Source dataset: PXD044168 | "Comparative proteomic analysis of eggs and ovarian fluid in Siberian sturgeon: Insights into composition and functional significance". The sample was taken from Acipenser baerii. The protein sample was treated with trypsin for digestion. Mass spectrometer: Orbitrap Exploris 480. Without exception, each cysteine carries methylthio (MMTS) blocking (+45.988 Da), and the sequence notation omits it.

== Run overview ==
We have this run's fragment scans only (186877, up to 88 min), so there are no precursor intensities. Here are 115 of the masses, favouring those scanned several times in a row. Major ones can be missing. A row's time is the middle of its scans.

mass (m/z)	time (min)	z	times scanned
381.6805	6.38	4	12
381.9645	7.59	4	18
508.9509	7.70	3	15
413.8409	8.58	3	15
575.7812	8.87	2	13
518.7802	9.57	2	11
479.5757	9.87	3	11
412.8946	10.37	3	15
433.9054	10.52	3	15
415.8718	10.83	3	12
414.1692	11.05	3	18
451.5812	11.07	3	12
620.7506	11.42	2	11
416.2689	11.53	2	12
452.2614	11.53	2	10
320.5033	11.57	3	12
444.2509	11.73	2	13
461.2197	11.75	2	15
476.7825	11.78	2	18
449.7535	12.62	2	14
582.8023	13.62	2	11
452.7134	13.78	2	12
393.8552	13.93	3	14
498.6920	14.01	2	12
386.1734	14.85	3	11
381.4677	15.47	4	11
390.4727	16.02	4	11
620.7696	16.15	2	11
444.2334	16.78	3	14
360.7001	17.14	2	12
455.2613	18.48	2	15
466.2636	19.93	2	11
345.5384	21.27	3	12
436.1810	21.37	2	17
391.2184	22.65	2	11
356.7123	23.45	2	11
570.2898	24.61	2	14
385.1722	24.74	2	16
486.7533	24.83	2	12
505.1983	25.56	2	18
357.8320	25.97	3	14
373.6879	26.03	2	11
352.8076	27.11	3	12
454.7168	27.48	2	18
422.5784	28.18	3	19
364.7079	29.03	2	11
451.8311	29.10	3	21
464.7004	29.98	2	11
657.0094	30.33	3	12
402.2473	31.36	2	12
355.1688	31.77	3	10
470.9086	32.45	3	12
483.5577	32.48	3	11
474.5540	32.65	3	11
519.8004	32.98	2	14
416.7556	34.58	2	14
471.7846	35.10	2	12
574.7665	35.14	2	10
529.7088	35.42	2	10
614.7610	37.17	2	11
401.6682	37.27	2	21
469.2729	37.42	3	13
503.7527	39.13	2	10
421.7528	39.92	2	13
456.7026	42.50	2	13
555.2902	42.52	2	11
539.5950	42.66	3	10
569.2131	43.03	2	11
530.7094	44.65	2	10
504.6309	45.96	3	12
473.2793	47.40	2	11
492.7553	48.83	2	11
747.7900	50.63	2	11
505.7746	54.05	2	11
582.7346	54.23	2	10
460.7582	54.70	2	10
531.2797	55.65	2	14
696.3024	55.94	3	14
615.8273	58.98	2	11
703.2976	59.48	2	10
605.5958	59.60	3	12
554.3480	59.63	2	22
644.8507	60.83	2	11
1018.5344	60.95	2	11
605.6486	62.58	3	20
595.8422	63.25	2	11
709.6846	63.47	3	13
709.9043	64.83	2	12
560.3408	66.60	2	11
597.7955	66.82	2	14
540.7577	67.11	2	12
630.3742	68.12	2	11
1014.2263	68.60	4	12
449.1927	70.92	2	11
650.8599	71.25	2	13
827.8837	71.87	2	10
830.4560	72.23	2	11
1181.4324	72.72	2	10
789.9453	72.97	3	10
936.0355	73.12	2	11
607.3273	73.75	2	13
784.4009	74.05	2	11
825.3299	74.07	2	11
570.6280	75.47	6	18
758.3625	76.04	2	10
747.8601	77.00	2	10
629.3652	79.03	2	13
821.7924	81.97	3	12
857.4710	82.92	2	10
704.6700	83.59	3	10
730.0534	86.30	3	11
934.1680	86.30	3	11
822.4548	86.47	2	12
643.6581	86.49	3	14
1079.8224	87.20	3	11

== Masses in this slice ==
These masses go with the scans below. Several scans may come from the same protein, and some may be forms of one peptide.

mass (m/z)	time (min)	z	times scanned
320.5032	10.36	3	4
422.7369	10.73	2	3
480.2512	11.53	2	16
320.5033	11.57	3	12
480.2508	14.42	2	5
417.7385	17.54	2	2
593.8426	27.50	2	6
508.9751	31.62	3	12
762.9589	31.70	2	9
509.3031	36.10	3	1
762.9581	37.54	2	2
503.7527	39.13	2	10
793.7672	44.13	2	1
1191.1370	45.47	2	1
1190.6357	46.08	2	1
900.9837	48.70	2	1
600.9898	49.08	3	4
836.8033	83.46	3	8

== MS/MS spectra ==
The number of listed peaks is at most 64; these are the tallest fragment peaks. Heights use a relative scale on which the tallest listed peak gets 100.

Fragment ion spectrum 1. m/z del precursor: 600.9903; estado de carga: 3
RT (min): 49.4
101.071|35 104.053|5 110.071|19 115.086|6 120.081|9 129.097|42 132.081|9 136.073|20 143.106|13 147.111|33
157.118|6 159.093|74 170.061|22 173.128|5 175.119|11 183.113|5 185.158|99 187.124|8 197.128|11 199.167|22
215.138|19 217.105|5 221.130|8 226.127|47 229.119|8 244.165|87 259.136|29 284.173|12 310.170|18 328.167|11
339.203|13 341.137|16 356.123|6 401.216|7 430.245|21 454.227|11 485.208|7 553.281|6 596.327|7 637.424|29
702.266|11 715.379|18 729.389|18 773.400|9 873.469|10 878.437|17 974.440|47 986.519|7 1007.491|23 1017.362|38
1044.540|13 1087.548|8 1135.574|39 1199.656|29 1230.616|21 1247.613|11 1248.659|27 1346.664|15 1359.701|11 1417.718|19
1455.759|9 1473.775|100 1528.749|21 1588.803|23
Sequence: IVDPQIKEYN(deam)GIWPK
Est. probability: 95%
Peak identities:
101.071|35 [imm. Q] 104.053|5 [?] 110.071|19 [?] 115.086|6 [?] 120.081|9 [?] 129.097|42 [?] 132.081|9 [?] 136.073|20 [imm. Y] 143.106|13 [?] 147.111|33 [y1]
157.118|6 [?] 159.093|74 [imm. W] 170.061|22 [?] 173.128|5 [?] 175.119|11 [?] 183.113|5 [?] 185.158|99 [?] 187.124|8 [?] 197.128|11 [?] 199.167|22 [?]
215.138|19 [?] 217.105|5 [?] 221.130|8 [?] 226.127|47 [?] 229.119|8 [?] 244.165|87 [y2] 259.136|29 [?] 284.173|12 [?] 310.170|18 [b3-H2O] 328.167|11 [?]
339.203|13 [internal PQI] 341.137|16 [?] 356.123|6 [?] 401.216|7 [?] 430.245|21 [y3] 454.227|11 [internal DPQI] 485.208|7 [?] 553.281|6 [?] 596.327|7 [?] 637.424|29 [?]
702.266|11 [?] 715.379|18 [y6] 729.389|18 [?] 773.400|9 [?] 873.469|10 [?] 878.437|17 [y7] 974.440|47 [?] 986.519|7 [?] 1007.491|23 [y8] 1017.362|38 [?]
1044.540|13 [?] 1087.548|8 [?] 1135.574|39 [y9] 1199.656|29 [?] 1230.616|21 [?] 1247.613|11 [?] 1248.659|27 [y10] 1346.664|15 [?] 1359.701|11 [y11-NH3] 1417.718|19 [?]
1455.759|9 [y12-H2O] 1473.775|100 [y12] 1528.749|21 [?] 1588.803|23 [y13]

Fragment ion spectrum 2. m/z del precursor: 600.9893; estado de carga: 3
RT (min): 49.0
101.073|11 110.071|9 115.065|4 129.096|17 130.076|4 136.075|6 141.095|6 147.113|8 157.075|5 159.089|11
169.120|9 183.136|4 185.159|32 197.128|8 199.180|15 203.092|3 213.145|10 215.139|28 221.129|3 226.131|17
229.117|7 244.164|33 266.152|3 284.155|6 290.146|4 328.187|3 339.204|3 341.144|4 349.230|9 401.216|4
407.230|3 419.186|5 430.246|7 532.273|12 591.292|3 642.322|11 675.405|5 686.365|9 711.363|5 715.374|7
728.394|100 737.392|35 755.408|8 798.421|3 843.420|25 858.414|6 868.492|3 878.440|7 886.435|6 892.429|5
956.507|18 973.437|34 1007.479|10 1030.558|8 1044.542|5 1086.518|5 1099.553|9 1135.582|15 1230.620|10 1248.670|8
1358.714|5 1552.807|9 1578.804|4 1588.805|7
Same precursor as scan 1 and at about the same time. Recurring here: that scan's y2, y3, y6, y7, y8, y9, y10 and y13.
Sequence: IVDPQIKEYN(deam)GIWPK
Est. probability: 95%
Peak identities:
101.073|11 [?] 110.071|9 [?] 115.065|4 [?] 129.096|17 [?] 130.076|4 [?] 136.075|6 [imm. Y] 141.095|6 [?] 147.113|8 [y1] 157.075|5 [?] 159.089|11 [imm. W]
169.120|9 [?] 183.136|4 [?] 185.159|32 [?] 197.128|8 [?] 199.180|15 [?] 203.092|3 [?] 213.145|10 [?] 215.139|28 [?] 221.129|3 [?] 226.131|17 [?]
229.117|7 [?] 244.164|33 [y2] 266.152|3 [?] 284.155|6 [?] 290.146|4 [?] 328.187|3 [b3] 339.204|3 [internal PQI] 341.144|4 [internal DPQ] 349.230|9 [?] 401.216|4 [?]
407.230|3 [b4-H2O] 419.186|5 [?] 430.246|7 [y3] 532.273|12 [?] 591.292|3 [?] 642.322|11 [?] 675.405|5 [?] 686.365|9 [b12^2] 711.363|5 [?] 715.374|7 [y6]
728.394|100 [y12-H2O^2] 737.392|35 [y12^2] 755.408|8 [?] 798.421|3 [?] 843.420|25 [?] 858.414|6 [?] 868.492|3 [?] 878.440|7 [y7] 886.435|6 [?] 892.429|5 [?]
956.507|18 [?] 973.437|34 [?] 1007.479|10 [y8] 1030.558|8 [?] 1044.542|5 [?] 1086.518|5 [?] 1099.553|9 [?] 1135.582|15 [y9] 1230.620|10 [?] 1248.670|8 [y10]
1358.714|5 [y11-H2O] 1552.807|9 [?] 1578.804|4 [?] 1588.805|7 [y13]

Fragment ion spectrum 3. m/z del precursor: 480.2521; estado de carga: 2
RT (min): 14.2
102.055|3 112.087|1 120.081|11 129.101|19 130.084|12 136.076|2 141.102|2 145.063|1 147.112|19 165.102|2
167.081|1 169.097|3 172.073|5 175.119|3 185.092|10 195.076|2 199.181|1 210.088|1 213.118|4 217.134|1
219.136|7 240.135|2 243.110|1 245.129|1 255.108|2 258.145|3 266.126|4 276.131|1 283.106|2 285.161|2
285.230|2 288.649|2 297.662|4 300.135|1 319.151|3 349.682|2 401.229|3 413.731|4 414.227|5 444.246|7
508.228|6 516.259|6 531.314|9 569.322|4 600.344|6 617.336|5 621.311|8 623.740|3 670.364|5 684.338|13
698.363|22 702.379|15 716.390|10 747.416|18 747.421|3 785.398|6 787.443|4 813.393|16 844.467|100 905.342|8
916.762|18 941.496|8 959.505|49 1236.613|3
Sequence: DPFRPAEK
Est. probability: 99%
Peak identities:
102.055|3 [imm. E] 112.087|1 [imm. R-NH3] 120.081|11 [imm. F] 129.101|19 [y1-H2O] 130.084|12 [y1-NH3] 136.076|2 [?] 141.102|2 [internal PA-CO] 145.063|1 [?] 147.112|19 [y1] 165.102|2 [?]
167.081|1 [?] 169.097|3 [internal PA] 172.073|5 [?] 175.119|3 [?] 185.092|10 [a2] 195.076|2 [b2-H2O] 199.181|1 [?] 210.088|1 [?] 213.118|4 [?] 217.134|1 [internal PF-CO]
219.136|7 [?] 240.135|2 [?] 243.110|1 [?] 245.129|1 [internal PF] 255.108|2 [?] 258.145|3 [y2-H2O] 266.126|4 [?] 276.131|1 [?] 283.106|2 [?] 285.161|2 [?]
285.230|2 [?] 288.649|2 [?] 297.662|4 [?] 300.135|1 [?] 319.151|3 [?] 349.682|2 [?] 401.229|3 [internal PFR] 413.731|4 [y7-H2O^2] 414.227|5 [y7-NH3^2] 444.246|7 [y4]
508.228|6 [?] 516.259|6 [b4] 531.314|9 [?] 569.322|4 [internal PFRPA] 600.344|6 [y5] 617.336|5 [?] 621.311|8 [?] 623.740|3 [?] 670.364|5 [?] 684.338|13 [b6]
698.363|22 [internal PFRPAE] 702.379|15 [?] 716.390|10 [?] 747.416|18 [y6] 747.421|3 [?] 785.398|6 [a7] 787.443|4 [?] 813.393|16 [b7] 844.467|100 [y7] 905.342|8 [?]
916.762|18 [?] 941.496|8 [?] 959.505|49 [?] 1236.613|3 [?]
Looks chimeric with: GAHQNIIPASTGAAK/3 at m/z 479.26, with b3 266.126; b5 508.228; b6 621.311; y8 702.379

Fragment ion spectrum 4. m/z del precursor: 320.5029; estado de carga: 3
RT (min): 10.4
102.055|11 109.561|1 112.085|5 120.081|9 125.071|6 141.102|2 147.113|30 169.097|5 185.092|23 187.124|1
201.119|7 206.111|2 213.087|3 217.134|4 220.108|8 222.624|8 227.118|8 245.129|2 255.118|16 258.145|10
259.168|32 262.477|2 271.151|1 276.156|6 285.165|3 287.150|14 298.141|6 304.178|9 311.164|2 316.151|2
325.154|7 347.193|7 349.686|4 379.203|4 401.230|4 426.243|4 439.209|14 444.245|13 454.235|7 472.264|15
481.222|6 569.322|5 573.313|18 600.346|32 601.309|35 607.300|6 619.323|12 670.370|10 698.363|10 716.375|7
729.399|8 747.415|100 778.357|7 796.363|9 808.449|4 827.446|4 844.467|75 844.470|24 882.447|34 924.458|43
Same neutral mass as scan 3, at another charge, but 4 min earlier. The peaks in common include that scan's y1, y4, y5, y6 and y7.
Sequence: DPFRPAEK
Est. probability: 99%
Peak identities:
102.055|11 [imm. E] 109.561|1 [?] 112.085|5 [?] 120.081|9 [imm. F] 125.071|6 [?] 141.102|2 [internal PA-CO] 147.113|30 [y1] 169.097|5 [internal PA] 185.092|23 [a2] 187.124|1 [?]
201.119|7 [?] 206.111|2 [?] 213.087|3 [b2] 217.134|4 [internal PF-CO] 220.108|8 [?] 222.624|8 [y4^2] 227.118|8 [?] 245.129|2 [internal PF] 255.118|16 [?] 258.145|10 [y2-H2O]
259.168|32 [?] 262.477|2 [?] 271.151|1 [?] 276.156|6 [y2] 285.165|3 [?] 287.150|14 [?] 298.141|6 [internal PAE] 304.178|9 [internal FR] 311.164|2 [?] 316.151|2 [?]
325.154|7 [?] 347.193|7 [y3] 349.686|4 [?] 379.203|4 [?] 401.230|4 [internal PFR] 426.243|4 [?] 439.209|14 [?] 444.245|13 [y4] 454.235|7 [?] 472.264|15 [internal FRPA]
481.222|6 [?] 569.322|5 [internal PFRPA] 573.313|18 [?] 600.346|32 [y5] 601.309|35 [?] 607.300|6 [?] 619.323|12 [?] 670.370|10 [?] 698.363|10 [internal PFRPAE] 716.375|7 [?]
729.399|8 [y6-H2O] 747.415|100 [y6] 778.357|7 [?] 796.363|9 [b7-NH3] 808.449|4 [?] 827.446|4 [y7-NH3] 844.467|75 [y7] 844.470|24 [?] 882.447|34 [?] 924.458|43 [?]

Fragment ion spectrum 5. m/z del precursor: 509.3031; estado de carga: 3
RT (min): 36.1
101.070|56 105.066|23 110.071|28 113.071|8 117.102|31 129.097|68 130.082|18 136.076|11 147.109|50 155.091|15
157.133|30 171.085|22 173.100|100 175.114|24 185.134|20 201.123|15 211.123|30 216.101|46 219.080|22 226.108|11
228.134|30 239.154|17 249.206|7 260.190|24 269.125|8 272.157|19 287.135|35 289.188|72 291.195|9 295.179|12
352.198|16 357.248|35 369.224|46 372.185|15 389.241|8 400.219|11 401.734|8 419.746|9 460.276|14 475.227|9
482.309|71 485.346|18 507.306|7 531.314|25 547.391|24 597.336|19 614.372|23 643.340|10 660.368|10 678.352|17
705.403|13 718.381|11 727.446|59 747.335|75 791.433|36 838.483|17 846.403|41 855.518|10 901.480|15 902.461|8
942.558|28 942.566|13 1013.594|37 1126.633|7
Sequence: LSQALASQ(deam)LQKPIK
Est. probability: 45%
Could also be: LSQALASQLQ(deam)KPIK 40%
The site of the modification is ambiguous.
Peak identities, taking the likeliest candidate:
101.070|56 [imm. Q] 105.066|23 [?] 110.071|28 [?] 113.071|8 [?] 117.102|31 [?] 129.097|68 [?] 130.082|18 [?] 136.076|11 [?] 147.109|50 [?] 155.091|15 [?]
157.133|30 [?] 171.085|22 [?] 173.100|100 [?] 175.114|24 [?] 185.134|20 [?] 201.123|15 [b2] 211.123|30 [?] 216.101|46 [?] 219.080|22 [?] 226.108|11 [?]
228.134|30 [?] 239.154|17 [?] 249.206|7 [?] 260.190|24 [?] 269.125|8 [?] 272.157|19 [?] 287.135|35 [?] 289.188|72 [?] 291.195|9 [?] 295.179|12 [?]
352.198|16 [?] 357.248|35 [y3] 369.224|46 [?] 372.185|15 [?] 389.241|8 [?] 400.219|11 [b4] 401.734|8 [?] 419.746|9 [?] 460.276|14 [?] 475.227|9 [?]
482.309|71 [?] 485.346|18 [y4] 507.306|7 [y9^2] 531.314|25 [?] 547.391|24 [?] 597.336|19 [?] 614.372|23 [?] 643.340|10 [?] 660.368|10 [?] 678.352|17 [?]
705.403|13 [?] 718.381|11 [?] 727.446|59 [?] 747.335|75 [?] 791.433|36 [?] 838.483|17 [?] 846.403|41 [?] 855.518|10 [y7] 901.480|15 [?] 902.461|8 [?]
942.558|28 [?] 942.566|13 [y8] 1013.594|37 [y9] 1126.633|7 [?]

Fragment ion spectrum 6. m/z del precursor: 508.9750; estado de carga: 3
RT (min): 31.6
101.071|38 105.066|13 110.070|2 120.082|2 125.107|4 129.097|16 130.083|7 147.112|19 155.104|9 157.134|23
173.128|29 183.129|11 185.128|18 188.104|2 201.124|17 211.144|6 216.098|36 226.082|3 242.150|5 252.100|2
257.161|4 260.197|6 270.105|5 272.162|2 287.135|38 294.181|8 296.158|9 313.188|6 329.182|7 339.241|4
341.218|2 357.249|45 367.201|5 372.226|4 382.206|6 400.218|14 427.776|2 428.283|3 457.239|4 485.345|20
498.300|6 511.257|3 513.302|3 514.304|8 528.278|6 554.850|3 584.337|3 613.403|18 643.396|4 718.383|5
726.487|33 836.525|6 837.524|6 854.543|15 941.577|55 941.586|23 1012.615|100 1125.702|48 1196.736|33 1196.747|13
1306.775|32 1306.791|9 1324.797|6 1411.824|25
Sequence: LSQALASQLQKPIK
Est. probability: 99%
Peak identities:
101.071|38 [imm. Q] 105.066|13 [?] 110.070|2 [?] 120.082|2 [?] 125.107|4 [?] 129.097|16 [?] 130.083|7 [?] 147.112|19 [y1] 155.104|9 [?] 157.134|23 [internal AL-CO]
173.128|29 [a2] 183.129|11 [?] 185.128|18 [internal AL] 188.104|2 [internal SQ-CO] 201.124|17 [b2] 211.144|6 [internal PI] 216.098|36 [internal SQ] 226.082|3 [?] 242.150|5 [internal QL] 252.100|2 [?]
257.161|4 [internal QK] 260.197|6 [y2] 270.105|5 [?] 272.162|2 [internal LAS] 287.135|38 [internal SQA] 294.181|8 [?] 296.158|9 [?] 313.188|6 [internal QAL] 329.182|7 [b3] 339.241|4 [y3-H2O]
341.218|2 [?] 357.249|45 [y3] 367.201|5 [?] 372.226|4 [a4] 382.206|6 [b4-H2O] 400.218|14 [b4] 427.776|2 [y7^2] 428.283|3 [?] 457.239|4 [internal SQLQ] 485.345|20 [y4]
498.300|6 [y9-NH3^2] 511.257|3 [?] 513.302|3 [b5] 514.304|8 [?] 528.278|6 [?] 554.850|3 [?] 584.337|3 [b6] 613.403|18 [y5] 643.396|4 [?] 718.383|5 [?]
726.487|33 [y6] 836.525|6 [?] 837.524|6 [y7-NH3] 854.543|15 [y7] 941.577|55 [y8] 941.586|23 [?] 1012.615|100 [y9] 1125.702|48 [y10] 1196.736|33 [y11] 1196.747|13 [?]
1306.775|32 [?] 1306.791|9 [y12-H2O] 1324.797|6 [y12] 1411.824|25 [y13]

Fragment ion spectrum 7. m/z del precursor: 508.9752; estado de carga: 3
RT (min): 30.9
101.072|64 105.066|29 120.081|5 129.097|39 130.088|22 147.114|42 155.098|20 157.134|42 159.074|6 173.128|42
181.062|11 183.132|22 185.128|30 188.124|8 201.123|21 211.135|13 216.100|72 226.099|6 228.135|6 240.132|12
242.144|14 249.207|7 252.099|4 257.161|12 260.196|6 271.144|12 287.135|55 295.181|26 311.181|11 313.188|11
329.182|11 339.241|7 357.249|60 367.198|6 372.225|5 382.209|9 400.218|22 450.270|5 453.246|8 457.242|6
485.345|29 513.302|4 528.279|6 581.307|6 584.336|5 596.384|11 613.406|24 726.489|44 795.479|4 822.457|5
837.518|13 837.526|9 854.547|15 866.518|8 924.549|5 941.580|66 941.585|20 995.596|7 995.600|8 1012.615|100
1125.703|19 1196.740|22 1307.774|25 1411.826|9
The same precursor as scan 6. Shared peaks include scan 6's y5, y6, y7, y8, y9, y10, y11 and y13.
Sequence: LSQALASQLQKPIK
Est. probability: 99%
Peak identities:
101.072|64 [imm. Q] 105.066|29 [?] 120.081|5 [?] 129.097|39 [?] 130.088|22 [y1-NH3] 147.114|42 [y1] 155.098|20 [?] 157.134|42 [internal AL-CO] 159.074|6 [?] 173.128|42 [a2]
181.062|11 [?] 183.132|22 [?] 185.128|30 [internal AL] 188.124|8 [?] 201.123|21 [b2] 211.135|13 [?] 216.100|72 [?] 226.099|6 [?] 228.135|6 [?] 240.132|12 [?]
242.144|14 [?] 249.207|7 [?] 252.099|4 [?] 257.161|12 [internal QK] 260.196|6 [y2] 271.144|12 [?] 287.135|55 [internal SQA] 295.181|26 [?] 311.181|11 [?] 313.188|11 [internal QAL]
329.182|11 [b3] 339.241|7 [y3-H2O] 357.249|60 [y3] 367.198|6 [?] 372.225|5 [a4] 382.209|9 [b4-H2O] 400.218|22 [b4] 450.270|5 [?] 453.246|8 [?] 457.242|6 [internal SQLQ]
485.345|29 [y4] 513.302|4 [b5] 528.279|6 [?] 581.307|6 [?] 584.336|5 [b6] 596.384|11 [y5-NH3] 613.406|24 [y5] 726.489|44 [y6] 795.479|4 [?] 822.457|5 [?]
837.518|13 [y7-NH3] 837.526|9 [?] 854.547|15 [y7] 866.518|8 [?] 924.549|5 [y8-NH3] 941.580|66 [y8] 941.585|20 [?] 995.596|7 [y9-NH3] 995.600|8 [?] 1012.615|100 [y9]
1125.703|19 [y10] 1196.740|22 [y11] 1307.774|25 [y12-NH3] 1411.826|9 [y13]

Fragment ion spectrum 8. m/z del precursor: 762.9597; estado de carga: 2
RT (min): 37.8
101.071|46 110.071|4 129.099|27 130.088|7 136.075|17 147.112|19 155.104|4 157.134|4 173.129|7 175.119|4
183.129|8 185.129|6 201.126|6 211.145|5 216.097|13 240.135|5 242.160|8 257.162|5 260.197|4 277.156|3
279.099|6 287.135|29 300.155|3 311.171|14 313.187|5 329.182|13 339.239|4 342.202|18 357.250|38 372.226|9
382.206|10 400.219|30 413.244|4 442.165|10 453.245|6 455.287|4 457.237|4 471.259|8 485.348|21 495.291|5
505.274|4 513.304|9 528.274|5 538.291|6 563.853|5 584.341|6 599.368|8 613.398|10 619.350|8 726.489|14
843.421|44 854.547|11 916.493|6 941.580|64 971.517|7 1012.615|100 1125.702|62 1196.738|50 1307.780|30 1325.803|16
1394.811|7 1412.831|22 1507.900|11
The same neutral mass as scan 7, in a different charge state, but 7 min later. Shared peaks include scan 7's y4, y5, y6, y7, y8, y9, y10 and y11.
Sequence: LSQALASQLQKPIK
Est. probability: 99%
Peak identities:
101.071|46 [imm. Q] 110.071|4 [?] 129.099|27 [?] 130.088|7 [y1-NH3] 136.075|17 [?] 147.112|19 [y1] 155.104|4 [?] 157.134|4 [internal AL-CO] 173.129|7 [a2] 175.119|4 [?]
183.129|8 [?] 185.129|6 [internal AL] 201.126|6 [b2] 211.145|5 [internal PI] 216.097|13 [internal SQ] 240.135|5 [?] 242.160|8 [?] 257.162|5 [internal QK] 260.197|4 [y2] 277.156|3 [?]
279.099|6 [?] 287.135|29 [internal SQA] 300.155|3 [?] 311.171|14 [b3-H2O] 313.187|5 [internal QAL] 329.182|13 [b3] 339.239|4 [y3-H2O] 342.202|18 [?] 357.250|38 [y3] 372.226|9 [a4]
382.206|10 [b4-H2O] 400.219|30 [b4] 413.244|4 [?] 442.165|10 [?] 453.245|6 [?] 455.287|4 [?] 457.237|4 [?] 471.259|8 [?] 485.348|21 [y4] 495.291|5 [b5-H2O]
505.274|4 [?] 513.304|9 [b5] 528.274|5 [?] 538.291|6 [?] 563.853|5 [?] 584.341|6 [b6] 599.368|8 [?] 613.398|10 [y5] 619.350|8 [?] 726.489|14 [y6]
843.421|44 [?] 854.547|11 [y7] 916.493|6 [?] 941.580|64 [y8] 971.517|7 [?] 1012.615|100 [y9] 1125.702|62 [y10] 1196.738|50 [y11] 1307.780|30 [y12-NH3] 1325.803|16 [?]
1394.811|7 [y13-NH3] 1412.831|22 [?] 1507.900|11 [?]

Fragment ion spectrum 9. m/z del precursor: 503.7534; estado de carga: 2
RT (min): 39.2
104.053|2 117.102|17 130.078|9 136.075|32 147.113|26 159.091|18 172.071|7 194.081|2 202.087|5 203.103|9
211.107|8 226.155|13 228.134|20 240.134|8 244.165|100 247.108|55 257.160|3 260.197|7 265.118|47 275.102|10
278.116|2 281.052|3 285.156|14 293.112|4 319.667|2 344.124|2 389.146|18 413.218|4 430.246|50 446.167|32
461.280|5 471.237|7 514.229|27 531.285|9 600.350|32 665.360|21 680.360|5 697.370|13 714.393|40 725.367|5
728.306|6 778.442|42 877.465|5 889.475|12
Compared with scan 2, this peptide measures about 794.45 Da lighter. The peaks in common include that scan's y1, y2 and y3.
Sequence: EYNGIWPK
Est. probability: 99%
Peak identities:
104.053|2 [?] 117.102|17 [?] 130.078|9 [?] 136.075|32 [imm. Y] 147.113|26 [y1] 159.091|18 [imm. W] 172.071|7 [internal NG] 194.081|2 [?] 202.087|5 [?] 203.103|9 [?]
211.107|8 [?] 226.155|13 [y2-H2O] 228.134|20 [?] 240.134|8 [?] 244.165|100 [y2] 247.108|55 [?] 257.160|3 [?] 260.197|7 [?] 265.118|47 [a2] 275.102|10 [b2-H2O]
278.116|2 [internal YN] 281.052|3 [?] 285.156|14 [internal NGI] 293.112|4 [b2] 319.667|2 [?] 344.124|2 [?] 389.146|18 [b3-H2O] 413.218|4 [y3-NH3] 430.246|50 [y3] 446.167|32 [b4-H2O]
461.280|5 [?] 471.237|7 [internal NGIW] 514.229|27 [?] 531.285|9 [?] 600.350|32 [y5] 665.360|21 [?] 680.360|5 [?] 697.370|13 [y6-NH3] 714.393|40 [y6] 725.367|5 [?]
728.306|6 [?] 778.442|42 [?] 877.465|5 [?] 889.475|12 [?]

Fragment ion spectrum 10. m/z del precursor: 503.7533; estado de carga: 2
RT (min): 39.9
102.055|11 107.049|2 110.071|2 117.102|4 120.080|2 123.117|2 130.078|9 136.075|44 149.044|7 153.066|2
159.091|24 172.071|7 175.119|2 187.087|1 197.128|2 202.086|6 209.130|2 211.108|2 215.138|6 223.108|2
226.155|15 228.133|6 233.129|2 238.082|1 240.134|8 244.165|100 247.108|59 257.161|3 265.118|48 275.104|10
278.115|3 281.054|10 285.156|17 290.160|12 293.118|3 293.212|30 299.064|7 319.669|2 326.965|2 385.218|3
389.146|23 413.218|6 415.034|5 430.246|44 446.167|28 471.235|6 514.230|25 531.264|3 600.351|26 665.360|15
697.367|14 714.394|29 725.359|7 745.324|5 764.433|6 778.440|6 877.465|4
The same precursor as scan 9. Recurring here: scan 9's y2, y3, y5 and y6.
Sequence: EYNGIWPK
Est. probability: 99%
Peak identities:
102.055|11 [a1] 107.049|2 [?] 110.071|2 [?] 117.102|4 [?] 120.080|2 [?] 123.117|2 [?] 130.078|9 [?] 136.075|44 [imm. Y] 149.044|7 [?] 153.066|2 [?]
159.091|24 [imm. W] 172.071|7 [internal NG] 175.119|2 [?] 187.087|1 [?] 197.128|2 [?] 202.086|6 [?] 209.130|2 [?] 211.108|2 [?] 215.138|6 [?] 223.108|2 [?]
226.155|15 [y2-H2O] 228.133|6 [?] 233.129|2 [?] 238.082|1 [?] 240.134|8 [?] 244.165|100 [y2] 247.108|59 [?] 257.161|3 [?] 265.118|48 [a2] 275.104|10 [b2-H2O]
278.115|3 [internal YN] 281.054|10 [?] 285.156|17 [internal NGI] 290.160|12 [?] 293.118|3 [?] 293.212|30 [?] 299.064|7 [?] 319.669|2 [?] 326.965|2 [?] 385.218|3 [?]
389.146|23 [b3-H2O] 413.218|6 [y3-NH3] 415.034|5 [?] 430.246|44 [y3] 446.167|28 [b4-H2O] 471.235|6 [internal NGIW] 514.230|25 [?] 531.264|3 [?] 600.351|26 [y5] 665.360|15 [?]
697.367|14 [y6-NH3] 714.394|29 [y6] 725.359|7 [?] 745.324|5 [b6-H2O] 764.433|6 [?] 778.440|6 [?] 877.465|4 [y7]

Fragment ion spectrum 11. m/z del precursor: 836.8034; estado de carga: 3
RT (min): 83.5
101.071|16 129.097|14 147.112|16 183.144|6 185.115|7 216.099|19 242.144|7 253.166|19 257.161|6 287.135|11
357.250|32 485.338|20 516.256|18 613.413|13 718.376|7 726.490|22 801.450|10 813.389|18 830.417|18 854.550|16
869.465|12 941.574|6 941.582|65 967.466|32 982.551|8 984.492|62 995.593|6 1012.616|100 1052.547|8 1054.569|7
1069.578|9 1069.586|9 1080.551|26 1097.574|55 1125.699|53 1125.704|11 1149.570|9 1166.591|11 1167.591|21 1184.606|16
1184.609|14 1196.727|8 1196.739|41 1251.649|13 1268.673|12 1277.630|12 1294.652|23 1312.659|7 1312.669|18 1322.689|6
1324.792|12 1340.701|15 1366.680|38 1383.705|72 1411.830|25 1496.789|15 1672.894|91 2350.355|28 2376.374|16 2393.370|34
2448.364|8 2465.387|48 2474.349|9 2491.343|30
Relative to scan 8, this peptide measures about 983.48 Da heavier. Recurring here: that scan's y1, y3, y6, y7, y8, y9, y10 and y11. Moved by the same mass: that scan's b2 to 1184.606 (b10 here), b3 to 1312.669 (b11 here), b4 to 1383.705 (b12 here), b5 to 1496.789 (b13 here).
Sequence: DPFRPAEK(carb)LSQALASQLQKPIK
Est. probability: 90%
Peak identities:
101.071|16 [imm. Q] 129.097|14 [?] 147.112|16 [y1] 183.144|6 [?] 185.115|7 [?] 216.099|19 [internal SQ] 242.144|7 [?] 253.166|19 [?] 257.161|6 [internal QK] 287.135|11 [internal SQA]
357.250|32 [y3] 485.338|20 [?] 516.256|18 [b4] 613.413|13 [?] 718.376|7 [?] 726.490|22 [y6] 801.450|10 [?] 813.389|18 [b7] 830.417|18 [?] 854.550|16 [y7]
869.465|12 [?] 941.574|6 [y8] 941.582|65 [?] 967.466|32 [b8-NH3] 982.551|8 [?] 984.492|62 [b8] 995.593|6 [y9-NH3] 1012.616|100 [y9] 1052.547|8 [?] 1054.569|7 [?]
1069.578|9 [a9] 1069.586|9 [?] 1080.551|26 [b9-NH3] 1097.574|55 [b9] 1125.699|53 [y10] 1125.704|11 [?] 1149.570|9 [?] 1166.591|11 [b10-H2O] 1167.591|21 [b10-NH3] 1184.606|16 [b10]
1184.609|14 [?] 1196.727|8 [?] 1196.739|41 [y11] 1251.649|13 [?] 1268.673|12 [?] 1277.630|12 [?] 1294.652|23 [b11-H2O] 1312.659|7 [?] 1312.669|18 [b11] 1322.689|6 [?]
1324.792|12 [y12] 1340.701|15 [?] 1366.680|38 [b12-NH3] 1383.705|72 [b12] 1411.830|25 [y13] 1496.789|15 [b13] 1672.894|91 [?] 2350.355|28 [?] 2376.374|16 [?] 2393.370|34 [y21]
2448.364|8 [?] 2465.387|48 [?] 2474.349|9 [?] 2491.343|30 [?]

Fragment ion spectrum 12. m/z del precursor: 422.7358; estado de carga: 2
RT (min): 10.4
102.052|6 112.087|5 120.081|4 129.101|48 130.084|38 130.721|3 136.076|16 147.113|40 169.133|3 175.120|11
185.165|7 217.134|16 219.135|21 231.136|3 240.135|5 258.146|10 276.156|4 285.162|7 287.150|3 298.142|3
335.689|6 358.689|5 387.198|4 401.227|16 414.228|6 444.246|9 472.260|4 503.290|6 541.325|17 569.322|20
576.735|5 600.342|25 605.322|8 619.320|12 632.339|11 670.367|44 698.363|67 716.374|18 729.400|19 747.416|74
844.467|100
Compared with scan 4, this peptide measures about 115.03 Da lighter. Shared peaks include scan 4's y1, y2, y4, y5 and y6.
Sequence: PFRPAEK
Est. probability: 99%
Peak identities:
102.052|6 [?] 112.087|5 [imm. R-NH3] 120.081|4 [imm. F] 129.101|48 [y1-H2O] 130.084|38 [y1-NH3] 130.721|3 [?] 136.076|16 [?] 147.113|40 [y1] 169.133|3 [?] 175.120|11 [?]
185.165|7 [?] 217.134|16 [a2] 219.135|21 [?] 231.136|3 [?] 240.135|5 [?] 258.146|10 [y2-H2O] 276.156|4 [y2] 285.162|7 [b5^2] 287.150|3 [?] 298.142|3 [internal PAE]
335.689|6 [?] 358.689|5 [?] 387.198|4 [?] 401.227|16 [b3] 414.228|6 [prec-NH3^2] 444.246|9 [y4] 472.260|4 [?] 503.290|6 [?] 541.325|17 [a5] 569.322|20 [b5]
576.735|5 [?] 600.342|25 [y5] 605.322|8 [?] 619.320|12 [?] 632.339|11 [?] 670.367|44 [a6] 698.363|67 [b6] 716.374|18 [?] 729.400|19 [y6-H2O] 747.416|74 [y6]
844.467|100 [prec]

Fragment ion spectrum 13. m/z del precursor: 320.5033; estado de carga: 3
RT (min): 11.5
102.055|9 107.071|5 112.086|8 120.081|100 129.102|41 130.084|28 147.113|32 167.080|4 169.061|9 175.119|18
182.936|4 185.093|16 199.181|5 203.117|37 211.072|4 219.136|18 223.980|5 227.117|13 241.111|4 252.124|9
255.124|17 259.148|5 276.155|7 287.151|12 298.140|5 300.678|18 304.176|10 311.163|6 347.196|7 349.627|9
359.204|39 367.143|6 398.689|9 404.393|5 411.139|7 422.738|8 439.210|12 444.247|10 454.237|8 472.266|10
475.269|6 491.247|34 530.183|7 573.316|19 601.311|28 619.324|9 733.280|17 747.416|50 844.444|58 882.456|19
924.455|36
Same precursor as scan 4. Recurring here: scan 4's y1, y2, y3, y4 and y6.
Sequence: DPFRPAEK
Est. probability: 99%
Peak identities:
102.055|9 [imm. E] 107.071|5 [?] 112.086|8 [imm. R-NH3] 120.081|100 [imm. F] 129.102|41 [y1-H2O] 130.084|28 [?] 147.113|32 [y1] 167.080|4 [?] 169.061|9 [?] 175.119|18 [?]
182.936|4 [?] 185.093|16 [a2] 199.181|5 [?] 203.117|37 [?] 211.072|4 [?] 219.136|18 [?] 223.980|5 [?] 227.117|13 [?] 241.111|4 [?] 252.124|9 [?]
255.124|17 [?] 259.148|5 [?] 276.155|7 [y2] 287.151|12 [?] 298.140|5 [internal PAE] 300.678|18 [y5^2] 304.176|10 [?] 311.163|6 [?] 347.196|7 [y3] 349.627|9 [?]
359.204|39 [?] 367.143|6 [?] 398.689|9 [b7-NH3^2] 404.393|5 [?] 411.139|7 [?] 422.738|8 [y7^2] 439.210|12 [?] 444.247|10 [y4] 454.237|8 [?] 472.266|10 [internal FRPA]
475.269|6 [?] 491.247|34 [?] 530.183|7 [?] 573.316|19 [?] 601.311|28 [?] 619.324|9 [?] 733.280|17 [?] 747.416|50 [y6] 844.444|58 [?] 882.456|19 [?]
924.455|36 [?]

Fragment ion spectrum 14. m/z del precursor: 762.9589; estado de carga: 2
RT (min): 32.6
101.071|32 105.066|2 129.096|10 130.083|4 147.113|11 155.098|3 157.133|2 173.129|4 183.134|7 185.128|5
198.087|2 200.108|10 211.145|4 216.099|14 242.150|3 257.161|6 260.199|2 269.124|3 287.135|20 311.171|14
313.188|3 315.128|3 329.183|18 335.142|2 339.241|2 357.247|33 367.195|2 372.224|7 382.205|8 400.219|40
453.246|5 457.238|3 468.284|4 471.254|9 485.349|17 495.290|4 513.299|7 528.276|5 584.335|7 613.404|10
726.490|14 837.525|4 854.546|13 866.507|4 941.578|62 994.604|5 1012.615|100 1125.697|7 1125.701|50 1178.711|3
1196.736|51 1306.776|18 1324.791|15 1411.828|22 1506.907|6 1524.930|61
The same neutral mass as scan 6, in a different charge state. Shared peaks include scan 6's y6, y7, y8, y9, y10, y11, y12 and y13.
Sequence: LSQALASQLQKPIK
Est. probability: 99%
Peak identities:
101.071|32 [imm. Q] 105.066|2 [?] 129.096|10 [?] 130.083|4 [?] 147.113|11 [y1] 155.098|3 [?] 157.133|2 [internal AL-CO] 173.129|4 [a2] 183.134|7 [?] 185.128|5 [internal AL]
198.087|2 [internal SQ-H2O] 200.108|10 [?] 211.145|4 [internal PI] 216.099|14 [internal SQ] 242.150|3 [internal QL] 257.161|6 [internal QK] 260.199|2 [y2] 269.124|3 [internal SQA-H2O] 287.135|20 [internal SQA] 311.171|14 [b3-H2O]
313.188|3 [internal QAL] 315.128|3 [?] 329.183|18 [b3] 335.142|2 [?] 339.241|2 [y3-H2O] 357.247|33 [y3] 367.195|2 [?] 372.224|7 [a4] 382.205|8 [b4-H2O] 400.219|40 [b4]
453.246|5 [?] 457.238|3 [internal SQLQ] 468.284|4 [?] 471.254|9 [?] 485.349|17 [y4] 495.290|4 [b5-H2O] 513.299|7 [b5] 528.276|5 [?] 584.335|7 [b6] 613.404|10 [y5]
726.490|14 [y6] 837.525|4 [y7-NH3] 854.546|13 [y7] 866.507|4 [?] 941.578|62 [y8] 994.604|5 [y9-H2O] 1012.615|100 [y9] 1125.697|7 [y10] 1125.701|50 [?] 1178.711|3 [?]
1196.736|51 [y11] 1306.776|18 [y12-H2O] 1324.791|15 [y12] 1411.828|22 [y13] 1506.907|6 [?] 1524.930|61 [?]

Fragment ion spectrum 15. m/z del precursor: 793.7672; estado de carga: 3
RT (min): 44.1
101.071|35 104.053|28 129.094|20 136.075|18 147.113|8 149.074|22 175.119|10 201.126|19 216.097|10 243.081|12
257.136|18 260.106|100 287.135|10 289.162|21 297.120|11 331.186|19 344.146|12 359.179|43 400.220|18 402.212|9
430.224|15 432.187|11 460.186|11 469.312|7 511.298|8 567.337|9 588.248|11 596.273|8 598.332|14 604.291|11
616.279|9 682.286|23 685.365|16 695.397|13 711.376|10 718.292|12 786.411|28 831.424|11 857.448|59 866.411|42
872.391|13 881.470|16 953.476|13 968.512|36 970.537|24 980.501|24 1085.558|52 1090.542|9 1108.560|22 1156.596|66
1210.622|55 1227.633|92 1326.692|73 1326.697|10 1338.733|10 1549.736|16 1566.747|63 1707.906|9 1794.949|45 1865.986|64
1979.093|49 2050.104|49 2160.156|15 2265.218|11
Sequence: LSQALASQLQKPIKFEYSNGR at M+1
Est. probability: 99%
Peak identities:
101.071|35 [imm. Q] 104.053|28 [?] 129.094|20 [?] 136.075|18 [imm. Y] 147.113|8 [?] 149.074|22 [?] 175.119|10 [y1] 201.126|19 [b2] 216.097|10 [?] 243.081|12 [?]
257.136|18 [?] 260.106|100 [?] 287.135|10 [internal SQA] 289.162|21 [?] 297.120|11 [?] 331.186|19 [?] 344.146|12 [?] 359.179|43 [?] 400.220|18 [b4] 402.212|9 [?]
430.224|15 [?] 432.187|11 [?] 460.186|11 [?] 469.312|7 [?] 511.298|8 [?] 567.337|9 [?] 588.248|11 [?] 596.273|8 [y5] 598.332|14 [?] 604.291|11 [?]
616.279|9 [?] 682.286|23 [?] 685.365|16 [?] 695.397|13 [?] 711.376|10 [?] 718.292|12 [?] 786.411|28 [?] 831.424|11 [?] 857.448|59 [?] 866.411|42 [?]
872.391|13 [y7] 881.470|16 [?] 953.476|13 [?] 968.512|36 [?] 970.537|24 [?] 980.501|24 [?] 1085.558|52 [?] 1090.542|9 [?] 1108.560|22 [?] 1156.596|66 [?]
1210.622|55 [y10] 1227.633|92 [?] 1326.692|73 [?] 1326.697|10 [?] 1338.733|10 [y11] 1549.736|16 [?] 1566.747|63 [?] 1707.906|9 [y14] 1794.949|45 [y15] 1865.986|64 [y16]
1979.093|49 [y17] 2050.104|49 [y18] 2160.156|15 [y19-H2O] 2265.218|11 [y20]

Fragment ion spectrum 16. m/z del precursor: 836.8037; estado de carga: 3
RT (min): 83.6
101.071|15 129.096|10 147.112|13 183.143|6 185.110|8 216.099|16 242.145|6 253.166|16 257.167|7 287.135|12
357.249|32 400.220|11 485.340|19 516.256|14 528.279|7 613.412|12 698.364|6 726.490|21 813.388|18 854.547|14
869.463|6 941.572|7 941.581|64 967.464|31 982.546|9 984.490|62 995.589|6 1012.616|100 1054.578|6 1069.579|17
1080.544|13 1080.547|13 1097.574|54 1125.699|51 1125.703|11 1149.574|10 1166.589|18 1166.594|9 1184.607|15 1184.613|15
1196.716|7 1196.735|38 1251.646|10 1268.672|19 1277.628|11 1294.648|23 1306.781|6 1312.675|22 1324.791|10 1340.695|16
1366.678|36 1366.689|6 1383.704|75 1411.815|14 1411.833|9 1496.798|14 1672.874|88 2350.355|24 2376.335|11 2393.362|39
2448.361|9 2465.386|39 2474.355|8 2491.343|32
Same precursor as scan 11 and at about the same time. The peaks in common include scan 11's y7, y8, y9, y10, y11, y12, y13 and y21.
Sequence: DPFRPAEK(carb)LSQALASQLQKPIK
Est. probability: 90%
Peak identities:
101.071|15 [imm. Q] 129.096|10 [?] 147.112|13 [y1] 183.143|6 [?] 185.110|8 [?] 216.099|16 [internal SQ] 242.145|6 [?] 253.166|16 [?] 257.167|7 [?] 287.135|12 [internal SQA]
357.249|32 [y3] 400.220|11 [internal LSQA] 485.340|19 [y4] 516.256|14 [b4] 528.279|7 [?] 613.412|12 [y5] 698.364|6 [internal PFRPAE] 726.490|21 [y6] 813.388|18 [b7] 854.547|14 [y7]
869.463|6 [?] 941.572|7 [?] 941.581|64 [y8] 967.464|31 [b8-NH3] 982.546|9 [?] 984.490|62 [b8] 995.589|6 [y9-NH3] 1012.616|100 [y9] 1054.578|6 [?] 1069.579|17 [a9]
1080.544|13 [?] 1080.547|13 [b9-NH3] 1097.574|54 [b9] 1125.699|51 [y10] 1125.703|11 [?] 1149.574|10 [?] 1166.589|18 [?] 1166.594|9 [b10-H2O] 1184.607|15 [b10] 1184.613|15 [?]
1196.716|7 [?] 1196.735|38 [y11] 1251.646|10 [?] 1268.672|19 [?] 1277.628|11 [?] 1294.648|23 [b11-H2O] 1306.781|6 [y12-H2O] 1312.675|22 [b11] 1324.791|10 [y12] 1340.695|16 [?]
1366.678|36 [b12-NH3] 1366.689|6 [?] 1383.704|75 [b12] 1411.815|14 [?] 1411.833|9 [y13] 1496.798|14 [b13] 1672.874|88 [?] 2350.355|24 [?] 2376.335|11 [y21-NH3] 2393.362|39 [y21]
2448.361|9 [?] 2465.386|39 [?] 2474.355|8 [?] 2491.343|32 [?]

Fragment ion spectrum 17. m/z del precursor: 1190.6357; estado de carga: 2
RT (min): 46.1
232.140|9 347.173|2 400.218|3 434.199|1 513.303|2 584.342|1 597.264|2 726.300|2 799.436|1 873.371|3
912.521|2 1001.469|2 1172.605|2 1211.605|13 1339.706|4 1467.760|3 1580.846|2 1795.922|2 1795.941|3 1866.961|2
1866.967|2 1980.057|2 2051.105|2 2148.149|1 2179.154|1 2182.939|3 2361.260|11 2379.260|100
Sequence: LSQALASQLQKPIKFEYSN(deam)GR at M+1
Est. probability: 90%
Peak identities:
232.140|9 [y2] 347.173|2 [y3] 400.218|3 [b4] 434.199|1 [y4] 513.303|2 [b5] 584.342|1 [b6] 597.264|2 [y5] 726.300|2 [y6] 799.436|1 [b8] 873.371|3 [y7]
912.521|2 [b9] 1001.469|2 [y8] 1172.605|2 [?] 1211.605|13 [y10] 1339.706|4 [y11] 1467.760|3 [y12] 1580.846|2 [y13] 1795.922|2 [?] 1795.941|3 [y15] 1866.961|2 [?]
1866.967|2 [y16] 1980.057|2 [y17] 2051.105|2 [y18] 2148.149|1 [b19] 2179.154|1 [y19] 2182.939|3 [?] 2361.260|11 [?] 2379.260|100 [prec]

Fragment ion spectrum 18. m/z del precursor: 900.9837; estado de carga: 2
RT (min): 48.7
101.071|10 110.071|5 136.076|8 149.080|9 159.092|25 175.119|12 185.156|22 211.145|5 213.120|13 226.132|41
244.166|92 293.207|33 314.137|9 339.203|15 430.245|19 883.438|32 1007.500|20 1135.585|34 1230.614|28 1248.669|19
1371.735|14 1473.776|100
The same neutral mass as scan 1, at another charge. Recurring here: that scan's y2, y3, y8, y9, y10 and y12.
Sequence: IVDPQIKEYN(deam)GIWPK
Est. probability: 80%
Peak identities:
101.071|10 [imm. Q] 110.071|5 [?] 136.076|8 [imm. Y] 149.080|9 [?] 159.092|25 [imm. W] 175.119|12 [?] 185.156|22 [?] 211.145|5 [?] 213.120|13 [?] 226.132|41 [?]
244.166|92 [y2] 293.207|33 [?] 314.137|9 [?] 339.203|15 [internal PQI] 430.245|19 [y3] 883.438|32 [?] 1007.500|20 [y8] 1135.585|34 [y9] 1230.614|28 [?] 1248.669|19 [y10]
1371.735|14 [b12] 1473.776|100 [y12]

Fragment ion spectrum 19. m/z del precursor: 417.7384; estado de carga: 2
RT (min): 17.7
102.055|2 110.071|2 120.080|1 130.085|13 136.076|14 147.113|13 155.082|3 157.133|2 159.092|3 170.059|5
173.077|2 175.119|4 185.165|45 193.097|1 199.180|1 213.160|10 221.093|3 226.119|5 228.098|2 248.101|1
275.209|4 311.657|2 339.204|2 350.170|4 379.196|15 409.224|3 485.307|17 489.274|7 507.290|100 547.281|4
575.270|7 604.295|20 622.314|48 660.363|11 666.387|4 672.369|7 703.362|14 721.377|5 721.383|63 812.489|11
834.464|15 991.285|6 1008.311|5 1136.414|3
Sequence: IVDPQIK with a sodium ion in place of a proton (+21.982 Da); the site is not settled
Est. probability: 90%
Peak identities:
102.055|2 [?] 110.071|2 [?] 120.080|1 [?] 130.085|13 [y1-NH3] 136.076|14 [?] 147.113|13 [y1] 155.082|3 [?] 157.133|2 [?] 159.092|3 [?] 170.059|5 [?]
173.077|2 [?] 175.119|4 [?] 185.165|45 [a2] 193.097|1 [?] 199.180|1 [?] 213.160|10 [b2] 221.093|3 [?] 226.119|5 [internal PQ] 228.098|2 [?] 248.101|1 [?]
275.209|4 [?] 311.657|2 [y5^2] 339.204|2 [internal PQI] 350.170|4 [b3] 379.196|15 [?] 409.224|3 [prec-NH3^2] 485.307|17 [y4] 489.274|7 [?] 507.290|100 [?] 547.281|4 [a5]
575.270|7 [b5] 604.295|20 [y5-H2O] 622.314|48 [y5] 660.363|11 [?] 666.387|4 [?] 672.369|7 [?] 703.362|14 [y6-H2O] 721.377|5 [?] 721.383|63 [y6] 812.489|11 [?]
834.464|15 [prec] 991.285|6 [?] 1008.311|5 [?] 1136.414|3 [?]

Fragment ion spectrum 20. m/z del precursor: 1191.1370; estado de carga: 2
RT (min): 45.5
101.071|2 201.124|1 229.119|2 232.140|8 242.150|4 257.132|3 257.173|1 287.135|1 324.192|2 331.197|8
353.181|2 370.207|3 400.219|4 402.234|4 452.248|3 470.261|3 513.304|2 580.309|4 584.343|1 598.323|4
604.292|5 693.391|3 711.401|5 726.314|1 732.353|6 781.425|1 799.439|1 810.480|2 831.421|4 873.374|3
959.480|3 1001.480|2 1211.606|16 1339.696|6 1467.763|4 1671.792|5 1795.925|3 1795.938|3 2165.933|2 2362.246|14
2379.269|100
Sequence: LSQALASQLQKPIKFEYSN(deam)GR at M+2
Est. probability: 85%
Peak identities:
101.071|2 [imm. Q] 201.124|1 [b2] 229.119|2 [?] 232.140|8 [y2] 242.150|4 [?] 257.132|3 [?] 257.173|1 [?] 287.135|1 [internal SQA] 324.192|2 [?] 331.197|8 [?]
353.181|2 [?] 370.207|3 [internal QLQ] 400.219|4 [b4] 402.234|4 [?] 452.248|3 [?] 470.261|3 [?] 513.304|2 [b5] 580.309|4 [?] 584.343|1 [b6] 598.323|4 [?]
604.292|5 [?] 693.391|3 [?] 711.401|5 [?] 726.314|1 [y6] 732.353|6 [?] 781.425|1 [b8-H2O] 799.439|1 [b8] 810.480|2 [?] 831.421|4 [?] 873.374|3 [y7]
959.480|3 [?] 1001.480|2 [y8] 1211.606|16 [y10] 1339.696|6 [y11] 1467.763|4 [y12] 1671.792|5 [?] 1795.925|3 [?] 1795.938|3 [y15] 2165.933|2 [?] 2362.246|14 [?]
2379.269|100 [prec]

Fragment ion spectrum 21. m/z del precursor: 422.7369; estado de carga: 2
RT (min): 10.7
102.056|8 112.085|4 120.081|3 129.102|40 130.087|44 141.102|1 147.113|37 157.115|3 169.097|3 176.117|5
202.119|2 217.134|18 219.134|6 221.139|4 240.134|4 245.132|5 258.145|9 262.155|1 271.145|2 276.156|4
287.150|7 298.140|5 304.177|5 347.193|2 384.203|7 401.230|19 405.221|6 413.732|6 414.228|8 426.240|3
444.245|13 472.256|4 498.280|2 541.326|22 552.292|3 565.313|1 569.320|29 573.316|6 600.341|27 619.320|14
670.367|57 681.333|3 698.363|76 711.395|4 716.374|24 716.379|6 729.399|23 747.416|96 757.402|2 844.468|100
Same precursor as scan 12 and at about the same time. Shared peaks include scan 12's b3, b5, b6, y1, y2, y4 and y6.
Sequence: PFRPAEK
Est. probability: 99%
Peak identities:
102.056|8 [imm. E] 112.085|4 [?] 120.081|3 [imm. F] 129.102|40 [y1-H2O] 130.087|44 [y1-NH3] 141.102|1 [internal PA-CO] 147.113|37 [y1] 157.115|3 [?] 169.097|3 [internal PA] 176.117|5 [?]
202.119|2 [?] 217.134|18 [a2] 219.134|6 [?] 221.139|4 [?] 240.134|4 [?] 245.132|5 [?] 258.145|9 [y2-H2O] 262.155|1 [?] 271.145|2 [?] 276.156|4 [y2]
287.150|7 [?] 298.140|5 [internal PAE] 304.177|5 [internal FR] 347.193|2 [y3] 384.203|7 [b3-NH3] 401.230|19 [b3] 405.221|6 [?] 413.732|6 [prec-H2O^2] 414.228|8 [prec-NH3^2] 426.240|3 [y4-H2O]
444.245|13 [y4] 472.256|4 [?] 498.280|2 [b4] 541.326|22 [a5] 552.292|3 [b5-NH3] 565.313|1 [?] 569.320|29 [b5] 573.316|6 [?] 600.341|27 [?] 619.320|14 [?]
670.367|57 [a6] 681.333|3 [b6-NH3] 698.363|76 [b6] 711.395|4 [?] 716.374|24 [?] 716.379|6 [?] 729.399|23 [y6-H2O] 747.416|96 [y6] 757.402|2 [?] 844.468|100 [prec]

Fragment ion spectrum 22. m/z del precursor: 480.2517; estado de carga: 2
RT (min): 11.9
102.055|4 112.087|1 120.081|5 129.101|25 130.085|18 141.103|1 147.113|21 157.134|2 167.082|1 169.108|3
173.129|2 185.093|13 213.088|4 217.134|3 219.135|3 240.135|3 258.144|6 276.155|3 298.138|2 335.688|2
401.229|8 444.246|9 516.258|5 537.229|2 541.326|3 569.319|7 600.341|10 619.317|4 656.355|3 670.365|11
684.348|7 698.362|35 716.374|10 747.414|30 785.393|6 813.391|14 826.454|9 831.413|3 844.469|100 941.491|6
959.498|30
The same neutral mass as scan 13, at another charge and at about the same time. Shared peaks include scan 13's y1, y2, y4 and y6.
Sequence: DPFRPAEK
Est. probability: 99%
Peak identities:
102.055|4 [imm. E] 112.087|1 [imm. R-NH3] 120.081|5 [imm. F] 129.101|25 [y1-H2O] 130.085|18 [y1-NH3] 141.103|1 [?] 147.113|21 [y1] 157.134|2 [?] 167.082|1 [?] 169.108|3 [?]
173.129|2 [?] 185.093|13 [a2] 213.088|4 [b2] 217.134|3 [?] 219.135|3 [?] 240.135|3 [?] 258.144|6 [y2-H2O] 276.155|3 [y2] 298.138|2 [internal PAE] 335.688|2 [?]
401.229|8 [internal PFR] 444.246|9 [y4] 516.258|5 [b4] 537.229|2 [?] 541.326|3 [?] 569.319|7 [internal PFRPA] 600.341|10 [y5] 619.317|4 [?] 656.355|3 [a6] 670.365|11 [?]
684.348|7 [b6] 698.362|35 [internal PFRPAE] 716.374|10 [?] 747.414|30 [y6] 785.393|6 [a7] 813.391|14 [b7] 826.454|9 [y7-H2O] 831.413|3 [?] 844.469|100 [y7] 941.491|6 [?]
959.498|30 [prec]

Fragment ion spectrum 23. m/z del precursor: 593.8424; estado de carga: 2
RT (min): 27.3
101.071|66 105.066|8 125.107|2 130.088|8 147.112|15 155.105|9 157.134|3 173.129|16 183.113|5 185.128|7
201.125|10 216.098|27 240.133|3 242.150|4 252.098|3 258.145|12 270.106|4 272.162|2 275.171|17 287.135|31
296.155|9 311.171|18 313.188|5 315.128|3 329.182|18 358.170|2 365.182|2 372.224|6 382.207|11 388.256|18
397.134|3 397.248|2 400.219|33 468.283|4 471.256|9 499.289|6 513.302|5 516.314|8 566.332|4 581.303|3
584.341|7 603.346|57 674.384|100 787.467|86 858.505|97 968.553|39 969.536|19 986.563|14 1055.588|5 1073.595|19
Relative to scan 6, the neutral mass is about 338.23 Da lighter. The peaks in common include scan 6's b2, b3, b4, b5, b6 and y1. Moved by the same mass: scan 6's y5 to 275.171 (y2 here), y6 to 388.256 (y3 here), y7 to 516.314 (y4 here), y8 to 603.346 (y5 here), y9 to 674.384 (y6 here).
Sequence: LSQALASQLQK
Est. probability: 99%
Peak identities:
101.071|66 [imm. Q] 105.066|8 [?] 125.107|2 [?] 130.088|8 [y1-NH3] 147.112|15 [y1] 155.105|9 [?] 157.134|3 [internal AL-CO] 173.129|16 [a2] 183.113|5 [b2-H2O] 185.128|7 [internal AL]
201.125|10 [b2] 216.098|27 [internal SQ] 240.133|3 [?] 242.150|4 [internal QL] 252.098|3 [?] 258.145|12 [y2-NH3] 270.106|4 [?] 272.162|2 [internal LAS] 275.171|17 [y2] 287.135|31 [internal SQA]
296.155|9 [?] 311.171|18 [b3-H2O] 313.188|5 [internal QAL] 315.128|3 [?] 329.182|18 [b3] 358.170|2 [?] 365.182|2 [?] 372.224|6 [a4] 382.207|11 [b4-H2O] 388.256|18 [y3]
397.134|3 [?] 397.248|2 [?] 400.219|33 [b4] 468.283|4 [?] 471.256|9 [?] 499.289|6 [y4-NH3] 513.302|5 [b5] 516.314|8 [y4] 566.332|4 [b6-H2O] 581.303|3 [?]
584.341|7 [b6] 603.346|57 [y5] 674.384|100 [y6] 787.467|86 [y7] 858.505|97 [y8] 968.553|39 [y9-H2O] 969.536|19 [y9-NH3] 986.563|14 [y9] 1055.588|5 [y10-H2O] 1073.595|19 [y10]

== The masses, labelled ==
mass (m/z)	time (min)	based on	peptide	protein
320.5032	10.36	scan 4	DPFRPAEK	Vitellogenin-like (A0AAD8G1Q3)
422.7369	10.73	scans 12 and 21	PFRPAEK	Vitellogenin-like (A0AAD8G1Q3)
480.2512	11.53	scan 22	DPFRPAEK	Vitellogenin-like (A0AAD8G1Q3)
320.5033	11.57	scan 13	DPFRPAEK	Vitellogenin-like (A0AAD8G1Q3)
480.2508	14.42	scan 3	DPFRPAEK	Vitellogenin-like (A0AAD8G1Q3)
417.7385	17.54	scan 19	IVDPQIK with a sodium ion in place of a proton (+21.982 Da) (unlocalised)	Vitellogenin-like (A0AAD8G1Q3)
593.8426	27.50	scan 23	LSQALASQLQK	Vitellogenin-like (A0AAD8G1Q3)
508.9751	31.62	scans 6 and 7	LSQALASQLQKPIK	Vitellogenin-like (A0AAD8G1Q3)
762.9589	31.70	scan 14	LSQALASQLQKPIK	Vitellogenin-like (A0AAD8G1Q3)
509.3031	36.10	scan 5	LSQALASQ(deam)LQKPIK (site uncertain)	Vitellogenin-like (A0AAD8G1Q3)
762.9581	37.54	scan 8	LSQALASQLQKPIK	Vitellogenin-like (A0AAD8G1Q3)
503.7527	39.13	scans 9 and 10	EYNGIWPK	Vitellogenin-like (A0AAD8G1Q3)
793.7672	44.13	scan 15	LSQALASQLQKPIKFEYSNGR at M+1	Vitellogenin-like (A0AAD8G1Q3)
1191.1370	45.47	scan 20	LSQALASQLQKPIKFEYSN(deam)GR at M+2	Vitellogenin-like (A0AAD8G1Q3)
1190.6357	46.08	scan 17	LSQALASQLQKPIKFEYSN(deam)GR at M+1	Vitellogenin-like (A0AAD8G1Q3)
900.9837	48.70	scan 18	IVDPQIKEYN(deam)GIWPK (uncertain)	Vitellogenin-like (A0AAD8G1Q3), if the peptide is right
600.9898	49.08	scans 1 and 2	IVDPQIKEYN(deam)GIWPK	Vitellogenin-like (A0AAD8G1Q3)
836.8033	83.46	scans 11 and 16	DPFRPAEK(carb)LSQALASQLQKPIK	Vitellogenin-like (A0AAD8G1Q3)

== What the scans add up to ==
- Scans 1, 2, 3, 4, 5, 6, 7, 8, 9, 10, 11, 12, 13, 14, 15, 16, 17, 19, 20, 21, 22 and 23: 9 peptides of Vitellogenin-like (AOXY_G13922, A0AAD8G1Q3, Acipenser oxyrinchus). These scans cover residues 72-115 of its 1749 residues. Scan 18 may belong here too.